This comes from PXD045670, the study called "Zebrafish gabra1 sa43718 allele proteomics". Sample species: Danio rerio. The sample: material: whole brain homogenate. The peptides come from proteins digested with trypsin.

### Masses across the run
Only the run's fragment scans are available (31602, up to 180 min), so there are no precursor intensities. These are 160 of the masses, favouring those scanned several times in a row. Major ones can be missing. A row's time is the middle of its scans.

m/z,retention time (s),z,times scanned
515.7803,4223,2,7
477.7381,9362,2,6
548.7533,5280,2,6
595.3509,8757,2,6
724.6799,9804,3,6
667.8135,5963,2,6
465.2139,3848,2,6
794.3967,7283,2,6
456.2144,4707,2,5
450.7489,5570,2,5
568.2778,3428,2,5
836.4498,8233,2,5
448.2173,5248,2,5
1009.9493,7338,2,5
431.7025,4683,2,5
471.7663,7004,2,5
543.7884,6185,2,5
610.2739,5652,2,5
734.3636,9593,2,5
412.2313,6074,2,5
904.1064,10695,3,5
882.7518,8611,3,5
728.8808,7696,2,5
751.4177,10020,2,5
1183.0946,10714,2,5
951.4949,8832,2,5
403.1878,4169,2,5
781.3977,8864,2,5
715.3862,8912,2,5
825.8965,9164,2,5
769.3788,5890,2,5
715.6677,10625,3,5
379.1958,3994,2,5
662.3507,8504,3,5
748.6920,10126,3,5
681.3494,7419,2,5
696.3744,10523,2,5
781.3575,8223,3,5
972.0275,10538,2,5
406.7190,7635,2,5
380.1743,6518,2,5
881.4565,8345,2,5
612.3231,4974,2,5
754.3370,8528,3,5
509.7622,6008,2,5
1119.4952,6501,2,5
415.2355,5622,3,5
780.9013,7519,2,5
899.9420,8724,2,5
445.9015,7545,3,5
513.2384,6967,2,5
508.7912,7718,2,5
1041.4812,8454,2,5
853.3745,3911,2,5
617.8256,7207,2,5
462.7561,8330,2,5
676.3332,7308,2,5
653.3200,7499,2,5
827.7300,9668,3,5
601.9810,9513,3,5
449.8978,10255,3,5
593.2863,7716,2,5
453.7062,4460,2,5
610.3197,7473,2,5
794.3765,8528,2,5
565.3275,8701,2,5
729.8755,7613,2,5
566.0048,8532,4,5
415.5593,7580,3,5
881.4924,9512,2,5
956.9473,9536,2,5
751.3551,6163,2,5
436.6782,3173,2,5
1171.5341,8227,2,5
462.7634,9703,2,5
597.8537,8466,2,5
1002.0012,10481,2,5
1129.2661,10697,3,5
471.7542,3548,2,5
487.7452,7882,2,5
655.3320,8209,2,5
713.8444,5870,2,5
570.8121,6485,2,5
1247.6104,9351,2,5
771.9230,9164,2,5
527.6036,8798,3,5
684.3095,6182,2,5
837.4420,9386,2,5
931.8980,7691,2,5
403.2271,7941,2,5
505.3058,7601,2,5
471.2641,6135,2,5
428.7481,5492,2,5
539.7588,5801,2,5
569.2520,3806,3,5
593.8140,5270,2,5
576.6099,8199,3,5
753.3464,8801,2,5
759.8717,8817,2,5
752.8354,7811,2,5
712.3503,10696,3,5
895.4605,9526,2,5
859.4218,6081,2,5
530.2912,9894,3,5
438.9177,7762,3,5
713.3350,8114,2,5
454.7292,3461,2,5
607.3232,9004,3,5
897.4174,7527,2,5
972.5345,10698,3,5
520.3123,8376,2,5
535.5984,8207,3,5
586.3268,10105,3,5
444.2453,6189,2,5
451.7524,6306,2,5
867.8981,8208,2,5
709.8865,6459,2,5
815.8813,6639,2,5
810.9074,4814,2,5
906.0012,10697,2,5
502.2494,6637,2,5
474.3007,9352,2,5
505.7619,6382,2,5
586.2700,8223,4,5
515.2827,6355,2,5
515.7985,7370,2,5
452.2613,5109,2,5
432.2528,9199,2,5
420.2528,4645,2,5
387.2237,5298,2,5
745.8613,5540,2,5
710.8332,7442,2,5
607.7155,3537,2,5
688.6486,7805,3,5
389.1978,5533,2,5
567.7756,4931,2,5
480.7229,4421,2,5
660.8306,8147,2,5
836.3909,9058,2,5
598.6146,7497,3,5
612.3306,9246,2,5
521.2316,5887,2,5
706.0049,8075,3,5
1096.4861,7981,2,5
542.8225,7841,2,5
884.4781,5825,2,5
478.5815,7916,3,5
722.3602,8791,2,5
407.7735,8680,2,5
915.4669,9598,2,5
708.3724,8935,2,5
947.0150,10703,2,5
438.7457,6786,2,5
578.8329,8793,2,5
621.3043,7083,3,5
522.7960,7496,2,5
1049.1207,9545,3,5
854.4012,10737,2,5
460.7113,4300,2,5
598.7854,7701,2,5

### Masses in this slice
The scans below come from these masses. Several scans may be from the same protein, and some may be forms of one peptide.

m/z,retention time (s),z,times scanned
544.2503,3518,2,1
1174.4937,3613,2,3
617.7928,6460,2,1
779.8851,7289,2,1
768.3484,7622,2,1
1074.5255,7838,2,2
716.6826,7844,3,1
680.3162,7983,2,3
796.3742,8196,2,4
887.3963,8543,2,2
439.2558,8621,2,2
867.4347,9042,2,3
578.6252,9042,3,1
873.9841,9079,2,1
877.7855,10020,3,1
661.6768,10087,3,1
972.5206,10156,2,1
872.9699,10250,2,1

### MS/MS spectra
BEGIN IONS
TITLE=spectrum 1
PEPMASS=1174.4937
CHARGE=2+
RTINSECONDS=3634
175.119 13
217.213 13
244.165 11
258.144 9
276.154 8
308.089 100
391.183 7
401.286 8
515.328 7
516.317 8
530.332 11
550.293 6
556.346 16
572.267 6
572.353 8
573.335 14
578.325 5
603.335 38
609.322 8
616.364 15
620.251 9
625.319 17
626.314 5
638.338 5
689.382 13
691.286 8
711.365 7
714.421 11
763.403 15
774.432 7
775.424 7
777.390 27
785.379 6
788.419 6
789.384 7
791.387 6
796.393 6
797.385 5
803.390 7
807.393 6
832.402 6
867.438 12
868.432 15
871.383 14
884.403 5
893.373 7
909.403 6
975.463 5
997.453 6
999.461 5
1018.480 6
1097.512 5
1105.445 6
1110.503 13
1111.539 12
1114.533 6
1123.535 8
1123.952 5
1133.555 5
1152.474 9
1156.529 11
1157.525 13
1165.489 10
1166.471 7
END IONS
Proposed sequence: TPAENGETKADENNGEAGGDDEK - 90%
Interpreted peaks:
  1165.489 precursor-H2O(2+)
  620.251 y6
  258.144 y2-H2O
  691.286 y7
  276.154 y2
  391.183 y3
  893.373 b18(2+)
  1105.445 y11
  1123.952 y22(2+)
  999.461 b10

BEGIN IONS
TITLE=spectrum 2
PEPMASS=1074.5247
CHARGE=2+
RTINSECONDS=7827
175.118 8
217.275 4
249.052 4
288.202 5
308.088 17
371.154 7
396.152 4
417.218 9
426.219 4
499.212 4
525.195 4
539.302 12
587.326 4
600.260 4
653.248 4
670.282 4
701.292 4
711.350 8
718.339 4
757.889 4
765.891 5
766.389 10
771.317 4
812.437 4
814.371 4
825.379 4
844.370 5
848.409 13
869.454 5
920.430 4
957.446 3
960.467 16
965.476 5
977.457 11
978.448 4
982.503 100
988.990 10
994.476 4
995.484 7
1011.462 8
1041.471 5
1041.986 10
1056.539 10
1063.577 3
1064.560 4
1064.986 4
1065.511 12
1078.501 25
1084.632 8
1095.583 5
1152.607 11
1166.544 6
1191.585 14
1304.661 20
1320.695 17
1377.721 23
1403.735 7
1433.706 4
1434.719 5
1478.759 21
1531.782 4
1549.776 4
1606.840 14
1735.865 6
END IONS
Proposed sequence: LDGSEDQVLITEHGDLGHGR - 99%
Interpreted peaks:
  1078.501 y10
  1304.661 y12
  960.467 y18(2+)
  1191.585 y11
  848.409 y8
  539.302 y5
  1065.511 precursor-H2O(2+)
  977.457 y9
  766.389 y14(2+)
  711.350 y7
  175.118 y1
  1403.735 y13
  844.370 b8
  757.889 y14-NH3(2+)
  426.219 y4
  978.448 b19-H2O(2+)
  1531.782 y14
  957.446 b9

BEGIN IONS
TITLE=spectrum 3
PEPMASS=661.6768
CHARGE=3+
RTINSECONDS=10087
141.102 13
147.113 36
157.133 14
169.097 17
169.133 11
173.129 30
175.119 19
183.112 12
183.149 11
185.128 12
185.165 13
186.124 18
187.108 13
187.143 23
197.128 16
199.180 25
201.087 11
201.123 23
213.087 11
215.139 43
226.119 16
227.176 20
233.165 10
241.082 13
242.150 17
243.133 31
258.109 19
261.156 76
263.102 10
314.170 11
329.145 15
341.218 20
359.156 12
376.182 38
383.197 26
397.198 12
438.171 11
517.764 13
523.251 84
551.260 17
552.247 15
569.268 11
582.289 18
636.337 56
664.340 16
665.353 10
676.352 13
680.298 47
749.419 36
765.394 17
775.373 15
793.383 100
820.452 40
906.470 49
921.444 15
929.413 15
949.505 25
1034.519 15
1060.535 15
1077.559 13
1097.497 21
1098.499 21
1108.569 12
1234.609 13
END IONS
Proposed sequence: LEGDHQLIQEALIFDNK - 99%
Interpreted peaks:
  793.383 b7
  523.251 y4
  261.156 y2
  636.337 y5
  906.470 b8
  680.298 b6
  215.139 a2
  820.452 y7
  376.182 y3
  749.419 y6
  147.113 y1
  243.133 b2
  199.180 internal-LI-CO
  949.505 y8
  227.176 internal-LI
  258.109 internal-QE
  582.289 b10(2+)
  765.394 a7
  242.150 internal-QL
  552.247 b5
  329.145 internal-QEA
  1034.519 b9
  1060.535 y9-NH3
  775.373 b7-H2O
  157.133 internal-AL-CO
  517.764 b9(2+)
  1077.559 y9
  1234.609 b11
  397.198 b7(2+)
  359.156 y3-NH3
  185.128 internal-AL
  201.087 internal-EA
  438.171 internal-GDHQ
  314.170 internal-EAL
  263.102 internal-FD
  665.353 b12-H2O(2+)

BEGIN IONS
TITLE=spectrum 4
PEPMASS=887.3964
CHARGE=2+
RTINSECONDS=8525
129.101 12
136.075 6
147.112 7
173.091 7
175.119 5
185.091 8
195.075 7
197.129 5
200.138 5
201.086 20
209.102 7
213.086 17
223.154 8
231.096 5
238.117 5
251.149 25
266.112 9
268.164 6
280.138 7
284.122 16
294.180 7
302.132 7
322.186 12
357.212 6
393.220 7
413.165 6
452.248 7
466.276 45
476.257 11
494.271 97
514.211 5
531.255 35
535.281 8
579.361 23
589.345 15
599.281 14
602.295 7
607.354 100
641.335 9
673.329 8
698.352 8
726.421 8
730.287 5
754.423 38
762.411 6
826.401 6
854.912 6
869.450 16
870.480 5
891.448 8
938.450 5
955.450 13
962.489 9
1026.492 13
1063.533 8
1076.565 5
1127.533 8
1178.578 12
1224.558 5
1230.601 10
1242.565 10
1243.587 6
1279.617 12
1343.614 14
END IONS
Proposed sequence: ETAETDTAEQVM[Oxidation]ASFK - 99%
Interpreted peaks:
  213.086 b2-H2O
  284.122 b3-H2O
  599.281 y5
  1343.614 y12
  1026.492 y9
  955.450 y8
  1279.617 y12-CH4SO
  129.101 y1-H2O
  1242.565 y11
  962.489 y9-CH4SO
  1127.533 y10
  698.352 y6
  1063.533 y10-CH4SO
  891.448 y8-CH4SO
  535.281 y5-CH4SO
  302.132 b3
  147.112 y1
  452.248 y4
  294.180 y2
  762.411 y7-CH4SO
  413.165 b4-H2O
  826.401 y7
  231.096 b2
  1224.558 y11-H2O
  514.211 b5-H2O
  730.287 b7-H2O

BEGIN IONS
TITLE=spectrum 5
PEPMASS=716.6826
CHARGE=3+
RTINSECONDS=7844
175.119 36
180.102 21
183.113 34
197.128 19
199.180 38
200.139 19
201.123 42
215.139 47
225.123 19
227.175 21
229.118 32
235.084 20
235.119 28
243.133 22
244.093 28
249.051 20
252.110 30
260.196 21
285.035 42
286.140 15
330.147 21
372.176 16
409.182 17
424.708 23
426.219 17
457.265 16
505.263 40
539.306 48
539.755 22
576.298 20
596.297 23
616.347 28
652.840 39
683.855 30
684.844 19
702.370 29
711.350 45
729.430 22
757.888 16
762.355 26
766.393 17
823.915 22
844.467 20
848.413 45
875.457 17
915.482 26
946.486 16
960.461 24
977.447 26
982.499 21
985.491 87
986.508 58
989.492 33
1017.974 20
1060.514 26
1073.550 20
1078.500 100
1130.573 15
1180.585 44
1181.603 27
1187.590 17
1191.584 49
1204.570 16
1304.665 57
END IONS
Same neutral mass as scan 2, at another charge and at about the same time. Shared peaks include scan 2's y7, y8, y9, y10, y11, y12, y14(2+) and y18(2+).
Proposed sequence: LDGSEDQVLITEHGDLGHGR - 99%
Interpreted peaks:
  1078.500 y10
  1304.665 y12
  1191.584 y11
  539.306 y5
  711.350 y7
  848.413 y8
  201.123 a2
  652.840 y12(2+)
  175.119 y1
  229.118 b2
  252.110 internal-GHG
  702.370 y13(2+)
  977.447 y9
  960.461 y18(2+)
  424.708 y8(2+)
  596.297 y11(2+)
  539.755 y10(2+)
  823.915 y15(2+)
  1017.974 y19(2+)
  426.219 y4
  766.393 y14(2+)
  457.265 internal-LITE
  757.888 y14-NH3(2+)
  286.140 b3

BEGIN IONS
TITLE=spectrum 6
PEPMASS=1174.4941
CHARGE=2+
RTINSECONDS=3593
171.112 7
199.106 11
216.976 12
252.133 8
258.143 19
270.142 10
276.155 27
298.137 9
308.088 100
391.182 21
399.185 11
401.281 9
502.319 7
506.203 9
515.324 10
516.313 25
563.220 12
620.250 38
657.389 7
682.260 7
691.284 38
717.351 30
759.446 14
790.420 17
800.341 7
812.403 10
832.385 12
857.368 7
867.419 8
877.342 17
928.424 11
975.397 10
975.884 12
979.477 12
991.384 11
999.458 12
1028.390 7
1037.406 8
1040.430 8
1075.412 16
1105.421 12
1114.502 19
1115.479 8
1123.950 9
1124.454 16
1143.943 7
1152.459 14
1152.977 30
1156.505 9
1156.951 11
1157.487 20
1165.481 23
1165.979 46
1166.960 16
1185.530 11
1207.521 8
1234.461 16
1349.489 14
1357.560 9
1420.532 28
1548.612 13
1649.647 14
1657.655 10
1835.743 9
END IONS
Same precursor as scan 1. Recurring here: that scan's b10, y2, y3, y6, y7, y11 and y22(2+).
Proposed sequence: TPAENGETKADENNGEAGGDDEK - 99%
Interpreted peaks:
  1165.979 precursor-NH3(2+)
  691.284 y7
  620.250 y6
  1420.532 y14
  276.155 y2
  1165.481 precursor-H2O(2+)
  391.182 y3
  1114.502 b11
  258.143 y2-H2O
  877.342 y9
  1124.454 y22(2+) isotope
  1234.461 y12
  1075.412 y21(2+)
  1649.647 y16
  1349.489 y13
  1548.612 y15
  563.220 y5
  1105.421 y11
  999.458 b10
  991.384 y10
  399.185 b4
  199.106 b2
  928.424 b9
  1657.655 b16
  270.142 b3
  975.397 y19(2+)
  506.203 y4
  1835.743 y18
  298.137 internal-PAE
  1357.560 b13
  1123.950 y22(2+)
  252.133 b3-H2O
  1028.390 b21-NH3(2+)
  800.341 b8
  171.112 a2
  682.260 b7-NH3

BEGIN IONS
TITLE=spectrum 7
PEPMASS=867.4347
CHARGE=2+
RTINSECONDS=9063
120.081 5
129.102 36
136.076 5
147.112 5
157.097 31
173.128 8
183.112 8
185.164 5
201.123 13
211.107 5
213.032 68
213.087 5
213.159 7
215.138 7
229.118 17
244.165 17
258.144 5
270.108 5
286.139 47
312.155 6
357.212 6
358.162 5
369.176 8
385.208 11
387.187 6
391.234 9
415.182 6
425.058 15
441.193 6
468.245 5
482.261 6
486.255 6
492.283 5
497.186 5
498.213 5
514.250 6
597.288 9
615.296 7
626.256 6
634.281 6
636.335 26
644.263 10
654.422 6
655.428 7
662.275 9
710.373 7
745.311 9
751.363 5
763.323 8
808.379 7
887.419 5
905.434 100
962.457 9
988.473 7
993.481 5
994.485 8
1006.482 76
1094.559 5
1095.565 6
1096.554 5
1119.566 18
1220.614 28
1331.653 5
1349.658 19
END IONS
Proposed sequence: GVEVETITPGDGSTFPK - 99%
Interpreted peaks:
  905.434 y9
  1006.482 y10
  286.139 b3
  129.102 a2
  157.097 b2
  1220.614 y12
  636.335 y6
  1349.658 y13
  1119.566 y11
  244.165 y2
  229.118 internal-VE
  201.123 internal-VE-CO
  385.208 b4
  597.288 b6-H2O
  391.234 y3
  710.373 b7-H2O
  808.379 y8
  215.138 internal-TI
  615.296 b6
  988.473 y10-H2O
  486.255 a5
  357.212 a4
  514.250 b5
  1331.653 y13-H2O
  211.107 internal-VE-H2O
  147.112 y1
  751.363 y7
  270.108 internal-PGD
  120.081 immonium F
  887.419 y9-H2O
  492.283 y4
  258.144 a3
  358.162 internal-EVE

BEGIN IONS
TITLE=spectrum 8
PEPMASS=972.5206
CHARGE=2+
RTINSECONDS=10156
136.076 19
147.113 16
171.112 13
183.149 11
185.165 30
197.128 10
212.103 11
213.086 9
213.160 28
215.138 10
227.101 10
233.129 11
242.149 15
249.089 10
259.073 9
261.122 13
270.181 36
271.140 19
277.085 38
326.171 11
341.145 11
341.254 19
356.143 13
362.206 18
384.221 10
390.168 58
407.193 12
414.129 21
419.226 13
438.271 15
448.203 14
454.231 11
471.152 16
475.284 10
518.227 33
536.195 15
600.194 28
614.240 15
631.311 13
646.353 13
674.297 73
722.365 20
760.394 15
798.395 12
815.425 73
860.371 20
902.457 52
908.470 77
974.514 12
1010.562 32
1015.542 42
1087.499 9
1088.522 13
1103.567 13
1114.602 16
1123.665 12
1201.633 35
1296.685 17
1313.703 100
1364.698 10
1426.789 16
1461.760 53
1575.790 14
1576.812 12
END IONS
Proposed sequence: LVGVNPYSVLSPQDITNK - 90%
Interpreted peaks:
  815.425 y7
  1461.760 y13
  902.457 y8
  1015.542 y9
  270.181 b3
  1201.633 y11
  185.165 a2
  213.160 b2
  722.365 y13-H2O(2+)
  271.140 internal-GVN
  136.076 immonium Y
  362.206 y3
  147.113 y1
  1114.602 y10
  1575.790 y14
  798.395 y7-NH3
  454.231 internal-PQDI
  341.145 internal-PQD
  475.284 y4
  1364.698 y12

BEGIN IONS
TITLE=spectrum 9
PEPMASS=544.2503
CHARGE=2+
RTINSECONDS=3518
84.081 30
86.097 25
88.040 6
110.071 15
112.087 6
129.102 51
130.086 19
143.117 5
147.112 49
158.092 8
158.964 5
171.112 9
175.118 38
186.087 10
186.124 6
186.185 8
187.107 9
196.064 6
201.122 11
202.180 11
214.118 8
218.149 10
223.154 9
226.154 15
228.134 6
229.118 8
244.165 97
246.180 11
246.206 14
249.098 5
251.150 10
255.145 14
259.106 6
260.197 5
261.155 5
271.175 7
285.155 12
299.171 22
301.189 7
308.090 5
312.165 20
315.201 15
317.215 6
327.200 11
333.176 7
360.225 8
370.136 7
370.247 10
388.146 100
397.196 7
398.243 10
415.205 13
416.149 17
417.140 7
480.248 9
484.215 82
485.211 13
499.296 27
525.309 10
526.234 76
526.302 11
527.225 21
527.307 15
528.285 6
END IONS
Proposed sequence: ANNDTEAAGPK - 90%
Interpreted peaks:
  244.165 y2
  129.102 y1-H2O
  147.112 y1
  84.081 immonium K-NH3
  130.086 y1-NH3
  226.154 y2-H2O
  186.087 b2
  158.092 a2
  301.189 y3
  88.040 immonium D

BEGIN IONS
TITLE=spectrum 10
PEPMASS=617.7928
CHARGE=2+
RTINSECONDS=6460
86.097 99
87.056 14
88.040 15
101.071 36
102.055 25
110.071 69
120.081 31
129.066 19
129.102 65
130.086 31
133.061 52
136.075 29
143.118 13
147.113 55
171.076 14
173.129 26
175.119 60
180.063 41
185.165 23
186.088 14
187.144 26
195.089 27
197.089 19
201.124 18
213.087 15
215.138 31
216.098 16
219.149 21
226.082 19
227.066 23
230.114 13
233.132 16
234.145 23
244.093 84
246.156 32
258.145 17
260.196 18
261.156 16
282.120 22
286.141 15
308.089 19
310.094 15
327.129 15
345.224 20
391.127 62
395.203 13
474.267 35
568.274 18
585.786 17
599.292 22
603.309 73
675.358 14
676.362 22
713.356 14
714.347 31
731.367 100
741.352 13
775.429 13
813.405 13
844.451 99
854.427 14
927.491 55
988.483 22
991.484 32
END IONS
Proposed sequence: DQM[Oxidation]LQEEVAR - 99%
Interpreted peaks:
  731.367 y6
  844.451 y7
  86.097 immonium L/I
  244.093 b2
  603.309 y5
  391.127 b3
  175.119 y1
  927.491 y8-CH4SO
  101.071 immonium Q
  474.267 y4
  246.156 y2
  991.484 y8
  714.347 y6-NH3
  102.055 immonium E
  227.066 b2-NH3
  345.224 y3
  226.082 b2-H2O
  568.274 b5-CH4SO
  216.098 a2
  88.040 a1
  327.129 b3-CH4SO
  713.356 y6-H2O

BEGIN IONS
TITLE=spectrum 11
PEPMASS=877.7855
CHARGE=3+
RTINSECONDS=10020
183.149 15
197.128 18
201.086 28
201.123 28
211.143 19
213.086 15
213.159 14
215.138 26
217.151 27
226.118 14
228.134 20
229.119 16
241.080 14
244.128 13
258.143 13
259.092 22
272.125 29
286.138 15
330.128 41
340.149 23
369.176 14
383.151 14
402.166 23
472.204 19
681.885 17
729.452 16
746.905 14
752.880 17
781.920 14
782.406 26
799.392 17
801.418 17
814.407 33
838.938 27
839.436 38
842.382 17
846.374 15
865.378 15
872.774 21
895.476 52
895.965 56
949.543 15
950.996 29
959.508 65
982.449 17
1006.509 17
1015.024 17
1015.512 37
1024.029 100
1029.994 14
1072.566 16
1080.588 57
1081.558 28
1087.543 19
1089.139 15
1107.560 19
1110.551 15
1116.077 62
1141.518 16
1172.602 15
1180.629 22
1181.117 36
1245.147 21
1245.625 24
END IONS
Proposed sequence: AAEEALEQINAERQEGYILTLNR - 99%
Interpreted peaks:
  1024.029 y17(2+)
  959.508 y16(2+)
  1116.077 y19(2+)
  1080.588 y18(2+)
  895.476 y15(2+)
  330.128 internal-AEE
  839.436 y14(2+) isotope
  1015.512 y17-NH3(2+)
  272.125 b3
  950.996 y16-NH3(2+)
  201.086 internal-AE
  838.938 y14(2+)
  215.138 internal-LT
  259.092 internal-EE
  1180.629 y20(2+)
  1245.147 y21(2+)
  228.134 internal-IN
  1107.560 y19-NH3(2+)
  472.204 b5
  197.128 internal-LT-H2O
  1015.024 y17-H2O(2+)
  681.885 y11(2+)
  842.382 b8
  729.452 y6
  949.543 y8
  241.080 internal-EE-H2O
  781.920 y13(2+)
  383.151 b4-H2O
  244.128 a3

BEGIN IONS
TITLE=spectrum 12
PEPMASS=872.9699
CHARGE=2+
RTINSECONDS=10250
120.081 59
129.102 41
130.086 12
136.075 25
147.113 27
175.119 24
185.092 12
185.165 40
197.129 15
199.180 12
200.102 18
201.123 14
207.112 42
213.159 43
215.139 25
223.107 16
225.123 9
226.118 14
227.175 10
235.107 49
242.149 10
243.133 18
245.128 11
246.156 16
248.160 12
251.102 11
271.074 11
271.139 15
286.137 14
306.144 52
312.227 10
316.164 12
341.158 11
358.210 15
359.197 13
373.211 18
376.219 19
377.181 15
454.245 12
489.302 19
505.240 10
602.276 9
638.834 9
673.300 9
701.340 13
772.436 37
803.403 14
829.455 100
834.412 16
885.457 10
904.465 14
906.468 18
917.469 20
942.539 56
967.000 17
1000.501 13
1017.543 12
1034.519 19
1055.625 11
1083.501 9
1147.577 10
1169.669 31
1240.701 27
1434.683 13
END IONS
Proposed sequence: SFAAQANIIGPWIQTK - 99%
Interpreted peaks:
  829.455 y7
  120.081 immonium F
  942.539 y8
  306.144 b3
  235.107 b2
  207.112 a2
  129.102 y1-H2O
  772.436 y6
  1169.669 y10
  147.113 y1
  1240.701 y11
  376.219 y3
  489.302 y4
  200.102 internal-AQ
  271.139 internal-AAQ
  377.181 b4
  358.210 y3-H2O
  803.403 b8
  248.160 y2
  130.086 y1-NH3
  454.245 internal-IGPW
  199.180 internal-II-CO
  1055.625 y9
  341.158 internal-GPW
  227.175 internal-II
  505.240 b5
  242.149 internal-IQ

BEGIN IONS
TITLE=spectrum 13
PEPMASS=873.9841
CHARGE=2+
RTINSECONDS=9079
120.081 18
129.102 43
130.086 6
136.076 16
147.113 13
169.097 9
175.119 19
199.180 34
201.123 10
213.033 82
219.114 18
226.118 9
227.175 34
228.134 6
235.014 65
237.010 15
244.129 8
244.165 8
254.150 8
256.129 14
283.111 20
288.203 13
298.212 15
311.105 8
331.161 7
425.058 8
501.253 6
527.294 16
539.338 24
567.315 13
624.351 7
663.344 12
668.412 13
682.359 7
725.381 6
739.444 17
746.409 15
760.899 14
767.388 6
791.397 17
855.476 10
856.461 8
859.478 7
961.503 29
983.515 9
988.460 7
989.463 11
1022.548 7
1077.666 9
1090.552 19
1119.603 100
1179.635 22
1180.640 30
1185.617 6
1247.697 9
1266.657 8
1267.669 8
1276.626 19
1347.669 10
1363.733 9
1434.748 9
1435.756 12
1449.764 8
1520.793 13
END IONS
Proposed sequence: ILASDKPYITVEELR - 99%
Interpreted peaks:
  1119.603 y9
  227.175 b2
  199.180 a2
  175.119 y1
  136.076 immonium Y
  746.409 y6
  298.212 b3
  760.899 y13(2+)
  1520.793 y13
  288.203 y2
  1247.697 y10
  1449.764 y12
  331.161 internal-SDK
  1022.548 y8
  624.351 y10(2+)
  725.381 y12(2+)
Another precursor seems to contribute: M[Oxidation]YPASPVEDAPPVSLR (2+), giving b2 311.105, y6 668.412, y7 739.444, y9 983.515, y11 1179.635, y14 1434.748

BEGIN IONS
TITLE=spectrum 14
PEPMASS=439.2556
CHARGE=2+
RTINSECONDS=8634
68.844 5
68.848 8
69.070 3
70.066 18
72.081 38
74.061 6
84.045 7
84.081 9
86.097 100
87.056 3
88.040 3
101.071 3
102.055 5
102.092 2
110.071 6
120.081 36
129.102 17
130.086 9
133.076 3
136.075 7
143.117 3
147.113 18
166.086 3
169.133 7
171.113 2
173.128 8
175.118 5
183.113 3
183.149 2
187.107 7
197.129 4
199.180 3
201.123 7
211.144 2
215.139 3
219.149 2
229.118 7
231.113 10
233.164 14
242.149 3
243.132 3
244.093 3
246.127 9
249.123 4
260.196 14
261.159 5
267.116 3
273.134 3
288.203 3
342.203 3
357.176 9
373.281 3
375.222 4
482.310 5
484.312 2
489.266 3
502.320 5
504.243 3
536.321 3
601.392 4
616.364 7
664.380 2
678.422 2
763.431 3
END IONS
Proposed sequence: EFVEIIK - 99%
Interpreted peaks:
  86.097 immonium L/I
  72.081 immonium V
  120.081 immonium F
  147.113 y1
  129.102 y1-H2O
  260.196 y2
  84.081 immonium K-NH3
  130.086 y1-NH3
  229.118 internal-VE
  84.045 immonium E-H2O
  201.123 internal-VE-CO
  102.055 a1
  502.320 y4
  601.392 y5
  249.123 a2
  243.132 internal-EI
  373.281 y3
  215.139 internal-EI-CO
  342.203 internal-VEI
  489.266 internal-FVEI
  484.312 y4-H2O

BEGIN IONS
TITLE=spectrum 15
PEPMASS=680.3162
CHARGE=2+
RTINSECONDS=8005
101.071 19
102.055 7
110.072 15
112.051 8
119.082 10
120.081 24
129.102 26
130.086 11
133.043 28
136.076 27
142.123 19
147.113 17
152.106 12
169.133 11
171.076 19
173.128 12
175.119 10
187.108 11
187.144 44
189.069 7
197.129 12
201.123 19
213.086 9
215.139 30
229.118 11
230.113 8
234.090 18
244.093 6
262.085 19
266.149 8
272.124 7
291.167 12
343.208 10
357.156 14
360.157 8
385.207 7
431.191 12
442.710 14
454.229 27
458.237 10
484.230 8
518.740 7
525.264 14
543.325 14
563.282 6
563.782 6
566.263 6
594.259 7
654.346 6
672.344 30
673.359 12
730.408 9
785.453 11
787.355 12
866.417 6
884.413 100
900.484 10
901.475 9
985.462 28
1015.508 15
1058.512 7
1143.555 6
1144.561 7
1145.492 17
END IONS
Proposed sequence: LTC[Carbamidomethyl]TPDFAYGSK - 99%
Interpreted peaks:
  884.413 y8
  187.144 a2
  215.139 b2
  133.043 immonium C(cam)
  985.462 y9
  454.229 y4
  136.076 immonium Y
  129.102 y1-H2O
  120.081 immonium F
  262.085 internal-TC[Carbamidomethyl]
  234.090 internal-TC[Carbamidomethyl]-CO
  147.113 y1
  1145.492 y10
  442.710 y8(2+)
  357.156 b3-H2O
  525.264 y5
  291.167 y3
  787.355 y7
  431.191 internal-PDFA
  197.129 b2-H2O
  130.086 y1-NH3
  213.086 internal-PD
  484.230 y9-H2O(2+)
  360.157 internal-PDF
  594.259 internal-PDFAY

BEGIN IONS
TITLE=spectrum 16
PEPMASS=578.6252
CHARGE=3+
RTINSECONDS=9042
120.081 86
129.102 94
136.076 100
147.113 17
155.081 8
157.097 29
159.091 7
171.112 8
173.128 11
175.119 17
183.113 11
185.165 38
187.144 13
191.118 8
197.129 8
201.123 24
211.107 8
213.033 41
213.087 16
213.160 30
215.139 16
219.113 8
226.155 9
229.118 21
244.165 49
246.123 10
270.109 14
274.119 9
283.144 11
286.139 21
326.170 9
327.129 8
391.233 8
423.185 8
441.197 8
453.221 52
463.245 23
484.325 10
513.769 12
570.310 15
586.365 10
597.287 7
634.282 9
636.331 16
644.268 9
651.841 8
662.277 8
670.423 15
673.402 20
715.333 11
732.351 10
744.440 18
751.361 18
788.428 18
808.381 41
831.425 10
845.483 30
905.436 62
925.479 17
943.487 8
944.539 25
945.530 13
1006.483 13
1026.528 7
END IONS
Same neutral mass as scan 7, in a different charge state and at about the same time. Shared peaks include scan 7's y1, y2, y3, y6, y7, y8, y9 and y10.
Proposed sequence: GVEVETITPGDGSTFPK - 99%
Interpreted peaks:
  129.102 a2
  120.081 immonium F
  905.436 y9
  453.221 y9(2+)
  244.165 y2
  808.381 y8
  157.097 b2
  286.139 b3
  751.361 y7
  147.113 y1
  636.331 y6
  270.109 internal-PGD
  1006.483 y10
  226.155 y2-H2O
  391.233 y3
  327.129 internal-PGDG
  597.287 b6-H2O

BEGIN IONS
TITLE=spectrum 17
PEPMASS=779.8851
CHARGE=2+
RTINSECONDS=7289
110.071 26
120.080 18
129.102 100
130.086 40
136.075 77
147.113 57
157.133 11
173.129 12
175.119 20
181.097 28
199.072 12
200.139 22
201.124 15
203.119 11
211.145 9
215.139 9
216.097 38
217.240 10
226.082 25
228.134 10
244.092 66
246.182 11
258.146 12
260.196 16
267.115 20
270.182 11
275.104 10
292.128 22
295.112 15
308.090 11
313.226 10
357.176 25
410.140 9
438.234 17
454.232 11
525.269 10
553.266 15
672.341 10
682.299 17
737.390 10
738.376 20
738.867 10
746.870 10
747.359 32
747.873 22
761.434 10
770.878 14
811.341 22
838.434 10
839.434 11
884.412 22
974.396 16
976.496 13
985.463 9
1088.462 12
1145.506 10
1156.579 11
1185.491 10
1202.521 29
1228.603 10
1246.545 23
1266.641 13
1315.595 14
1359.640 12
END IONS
Compared with scan 15, the neutral mass is about 199.14 Da heavier. Recurring here: scan 15's y1, y4, y5, y8, y9 and y10.
Proposed sequence: AKLTC[Carbamidomethyl]TPDFAYGSK - 99%
Interpreted peaks:
  129.102 y1-H2O
  136.075 immonium Y
  147.113 y1
  130.086 y1-NH3
  1246.545 y11
  200.139 b2
  292.128 internal-AYG
  884.412 y8
  120.080 immonium F
  553.266 b10(2+)
  770.878 precursor-H2O(2+)
  1359.640 y12
  454.232 y4
  313.226 b3
  1145.506 y10
  672.341 y6
  525.269 y5
  985.463 y9

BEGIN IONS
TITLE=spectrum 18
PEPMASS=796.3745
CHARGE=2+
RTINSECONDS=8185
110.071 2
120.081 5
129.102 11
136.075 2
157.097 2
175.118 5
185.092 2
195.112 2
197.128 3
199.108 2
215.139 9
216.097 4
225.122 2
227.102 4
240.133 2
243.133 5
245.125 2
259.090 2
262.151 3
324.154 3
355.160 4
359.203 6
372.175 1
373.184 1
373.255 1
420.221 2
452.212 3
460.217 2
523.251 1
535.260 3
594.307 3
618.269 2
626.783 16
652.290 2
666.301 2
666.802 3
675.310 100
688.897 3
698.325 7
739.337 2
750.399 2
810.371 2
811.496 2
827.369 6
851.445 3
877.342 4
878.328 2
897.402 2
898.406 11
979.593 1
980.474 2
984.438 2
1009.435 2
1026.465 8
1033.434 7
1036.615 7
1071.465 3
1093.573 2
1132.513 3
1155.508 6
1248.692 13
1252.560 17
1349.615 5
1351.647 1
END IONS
Proposed sequence: ELPPEQAEYC[Carbamidomethyl]ISR - 99%
Interpreted peaks:
  675.310 y11(2+)
  1252.560 y10
  626.783 y10(2+)
  898.406 y7
  215.139 a2
  1026.465 y8
  698.325 y5
  1155.508 y9
  827.369 y6
  1349.615 y11
  175.118 y1
  243.133 b2
  227.102 internal-PE
  355.160 internal-PEQ
  452.212 internal-PPEQ
  324.154 internal-PPE
  535.260 y4
  262.151 y2
  666.802 y11-NH3(2+)
  199.108 internal-PE-CO
  136.075 immonium Y
  195.112 internal-PP
  245.125 y2-NH3
  1009.435 y8-NH3
  618.269 y10-NH3(2+)
  652.290 internal-PPEQAE
  666.301 y11-H2O(2+)
  225.122 b2-H2O
  523.251 internal-PPEQA

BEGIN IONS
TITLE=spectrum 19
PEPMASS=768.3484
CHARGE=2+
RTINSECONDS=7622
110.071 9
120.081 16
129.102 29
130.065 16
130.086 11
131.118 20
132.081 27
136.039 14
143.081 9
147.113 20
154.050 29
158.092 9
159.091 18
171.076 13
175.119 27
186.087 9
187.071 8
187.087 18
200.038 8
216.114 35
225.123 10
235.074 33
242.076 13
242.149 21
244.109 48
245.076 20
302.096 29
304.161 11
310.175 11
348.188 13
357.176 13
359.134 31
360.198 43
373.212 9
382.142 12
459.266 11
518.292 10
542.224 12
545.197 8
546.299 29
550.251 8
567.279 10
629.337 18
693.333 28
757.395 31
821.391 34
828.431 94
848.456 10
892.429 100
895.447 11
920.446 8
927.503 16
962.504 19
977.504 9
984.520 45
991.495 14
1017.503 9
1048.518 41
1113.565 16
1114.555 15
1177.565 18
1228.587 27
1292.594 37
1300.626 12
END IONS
Proposed sequence: GWDEGVAQM[Oxidation]SVGQR - 99%
Interpreted peaks:
  892.429 y8
  828.431 y8-CH4SO
  244.109 b2
  984.520 y10-CH4SO
  360.198 y3
  1048.518 y10
  1292.594 y12
  216.114 a2
  821.391 y7
  359.134 b3
  757.395 y7-CH4SO
  546.299 y5
  302.096 internal-DEG
  693.333 y6
  175.119 y1
  1228.587 y12-CH4SO
  629.337 y6-CH4SO
  1177.565 y11
  159.091 immonium W
  927.503 y9-CH4SO
  1113.565 y11-CH4SO
  991.495 y9
  357.176 internal-EGVA
  459.266 y4
  158.092 y1-NH3
  545.197 b5

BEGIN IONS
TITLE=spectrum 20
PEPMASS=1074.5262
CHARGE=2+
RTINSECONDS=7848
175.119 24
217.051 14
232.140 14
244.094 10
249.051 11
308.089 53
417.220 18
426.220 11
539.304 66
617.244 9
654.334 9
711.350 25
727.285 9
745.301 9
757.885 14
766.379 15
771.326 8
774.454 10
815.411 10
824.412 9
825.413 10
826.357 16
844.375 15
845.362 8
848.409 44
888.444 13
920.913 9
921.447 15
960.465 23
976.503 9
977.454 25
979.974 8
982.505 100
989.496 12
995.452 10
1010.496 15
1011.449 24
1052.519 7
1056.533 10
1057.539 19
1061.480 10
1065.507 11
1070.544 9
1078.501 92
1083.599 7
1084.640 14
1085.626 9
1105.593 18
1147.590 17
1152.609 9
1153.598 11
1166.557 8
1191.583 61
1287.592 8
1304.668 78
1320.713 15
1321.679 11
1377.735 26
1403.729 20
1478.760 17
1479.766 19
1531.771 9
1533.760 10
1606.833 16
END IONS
The same precursor as scan 2 and at about the same time. Shared peaks include that scan's y7, y8, y9, y10, y11, y12, y13 and y18(2+).
Proposed sequence: LDGSEDQVLITEHGDLGHGR - 90%
Interpreted peaks:
  1078.501 y10
  1304.668 y12
  539.304 y5
  1191.583 y11
  848.409 y8
  711.350 y7
  977.454 y9
  175.119 y1
  960.465 y18(2+)
  1403.729 y13
  826.357 b8-H2O
  844.375 b8
  757.885 y14-NH3(2+)
  232.140 y2
  888.444 y16(2+)
  426.220 y4
  1065.507 precursor-H2O(2+)
  244.094 internal-DQ
  1061.480 y10-NH3
  815.411 y15-NH3(2+)
  1070.544 b10
  727.285 b7-H2O
  617.244 b6
  745.301 b7
  654.334 y6
  1052.519 b10-H2O

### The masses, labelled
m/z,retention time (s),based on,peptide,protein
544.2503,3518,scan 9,ANNDTEAAGPK,hmgn1a
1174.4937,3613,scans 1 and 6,TPAENGETKADENNGEAGGDDEK,hmgn1a
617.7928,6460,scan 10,DQM[Oxidation]LQEEVAR,actn3b
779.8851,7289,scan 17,AKLTC[Carbamidomethyl]TPDFAYGSK,fkbp1aa
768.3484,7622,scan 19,GWDEGVAQM[Oxidation]SVGQR,fkbp1aa
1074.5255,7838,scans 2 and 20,LDGSEDQVLITEHGDLGHGR,capza1a
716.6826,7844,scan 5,LDGSEDQVLITEHGDLGHGR,capza1a
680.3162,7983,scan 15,LTC[Carbamidomethyl]TPDFAYGSK,fkbp1aa
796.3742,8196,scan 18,ELPPEQAEYC[Carbamidomethyl]ISR,actn3b
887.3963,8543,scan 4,ETAETDTAEQVM[Oxidation]ASFK,actn3b
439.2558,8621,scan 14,EFVEIIK,capza1a
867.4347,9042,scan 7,GVEVETITPGDGSTFPK,fkbp1aa
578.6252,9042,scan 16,GVEVETITPGDGSTFPK,fkbp1aa
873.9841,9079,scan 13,ILASDKPYITVEELR,actn3b
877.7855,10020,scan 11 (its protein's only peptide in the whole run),AAEEALEQINAERQEGYILTLNR,si:ch211-284e20.8 (rests on one peptide)
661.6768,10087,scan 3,LEGDHQLIQEALIFDNK,actn3b
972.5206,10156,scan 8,LVGVNPYSVLSPQDITNK,actn3b
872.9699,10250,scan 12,SFAAQANIIGPWIQTK,actn3b

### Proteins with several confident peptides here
- Scans 1, 6 and 9: 2 peptides of Non-histone chromosomal protein HMG-14A-like (hmgn1a, A0A0R4IWN8). These scans cover residues 7-17 and 69-91 of its 93 residues.
- Scans 2, 5, 14 and 20: 2 peptides of F-actin-capping protein subunit alpha (capza1a, Q7ZUR4). These scans cover residues 67-86 and 227-233 of its 286 residues.
- Scans 3, 4, 8, 10, 12, 13 and 18: 7 peptides of Actinin alpha 3b (actn3b, Q8AX99). These scans cover residues 597-614, 626-635, 645-660, 699-715, 825-855 and 857-869 of its 898 residues.
- Scans 7, 15, 16, 17 and 19: 4 peptides of peptidylprolyl isomerase (fkbp1aa, Q6PBJ8). These scans cover residues 2-18 and 59-86 of its 108 residues.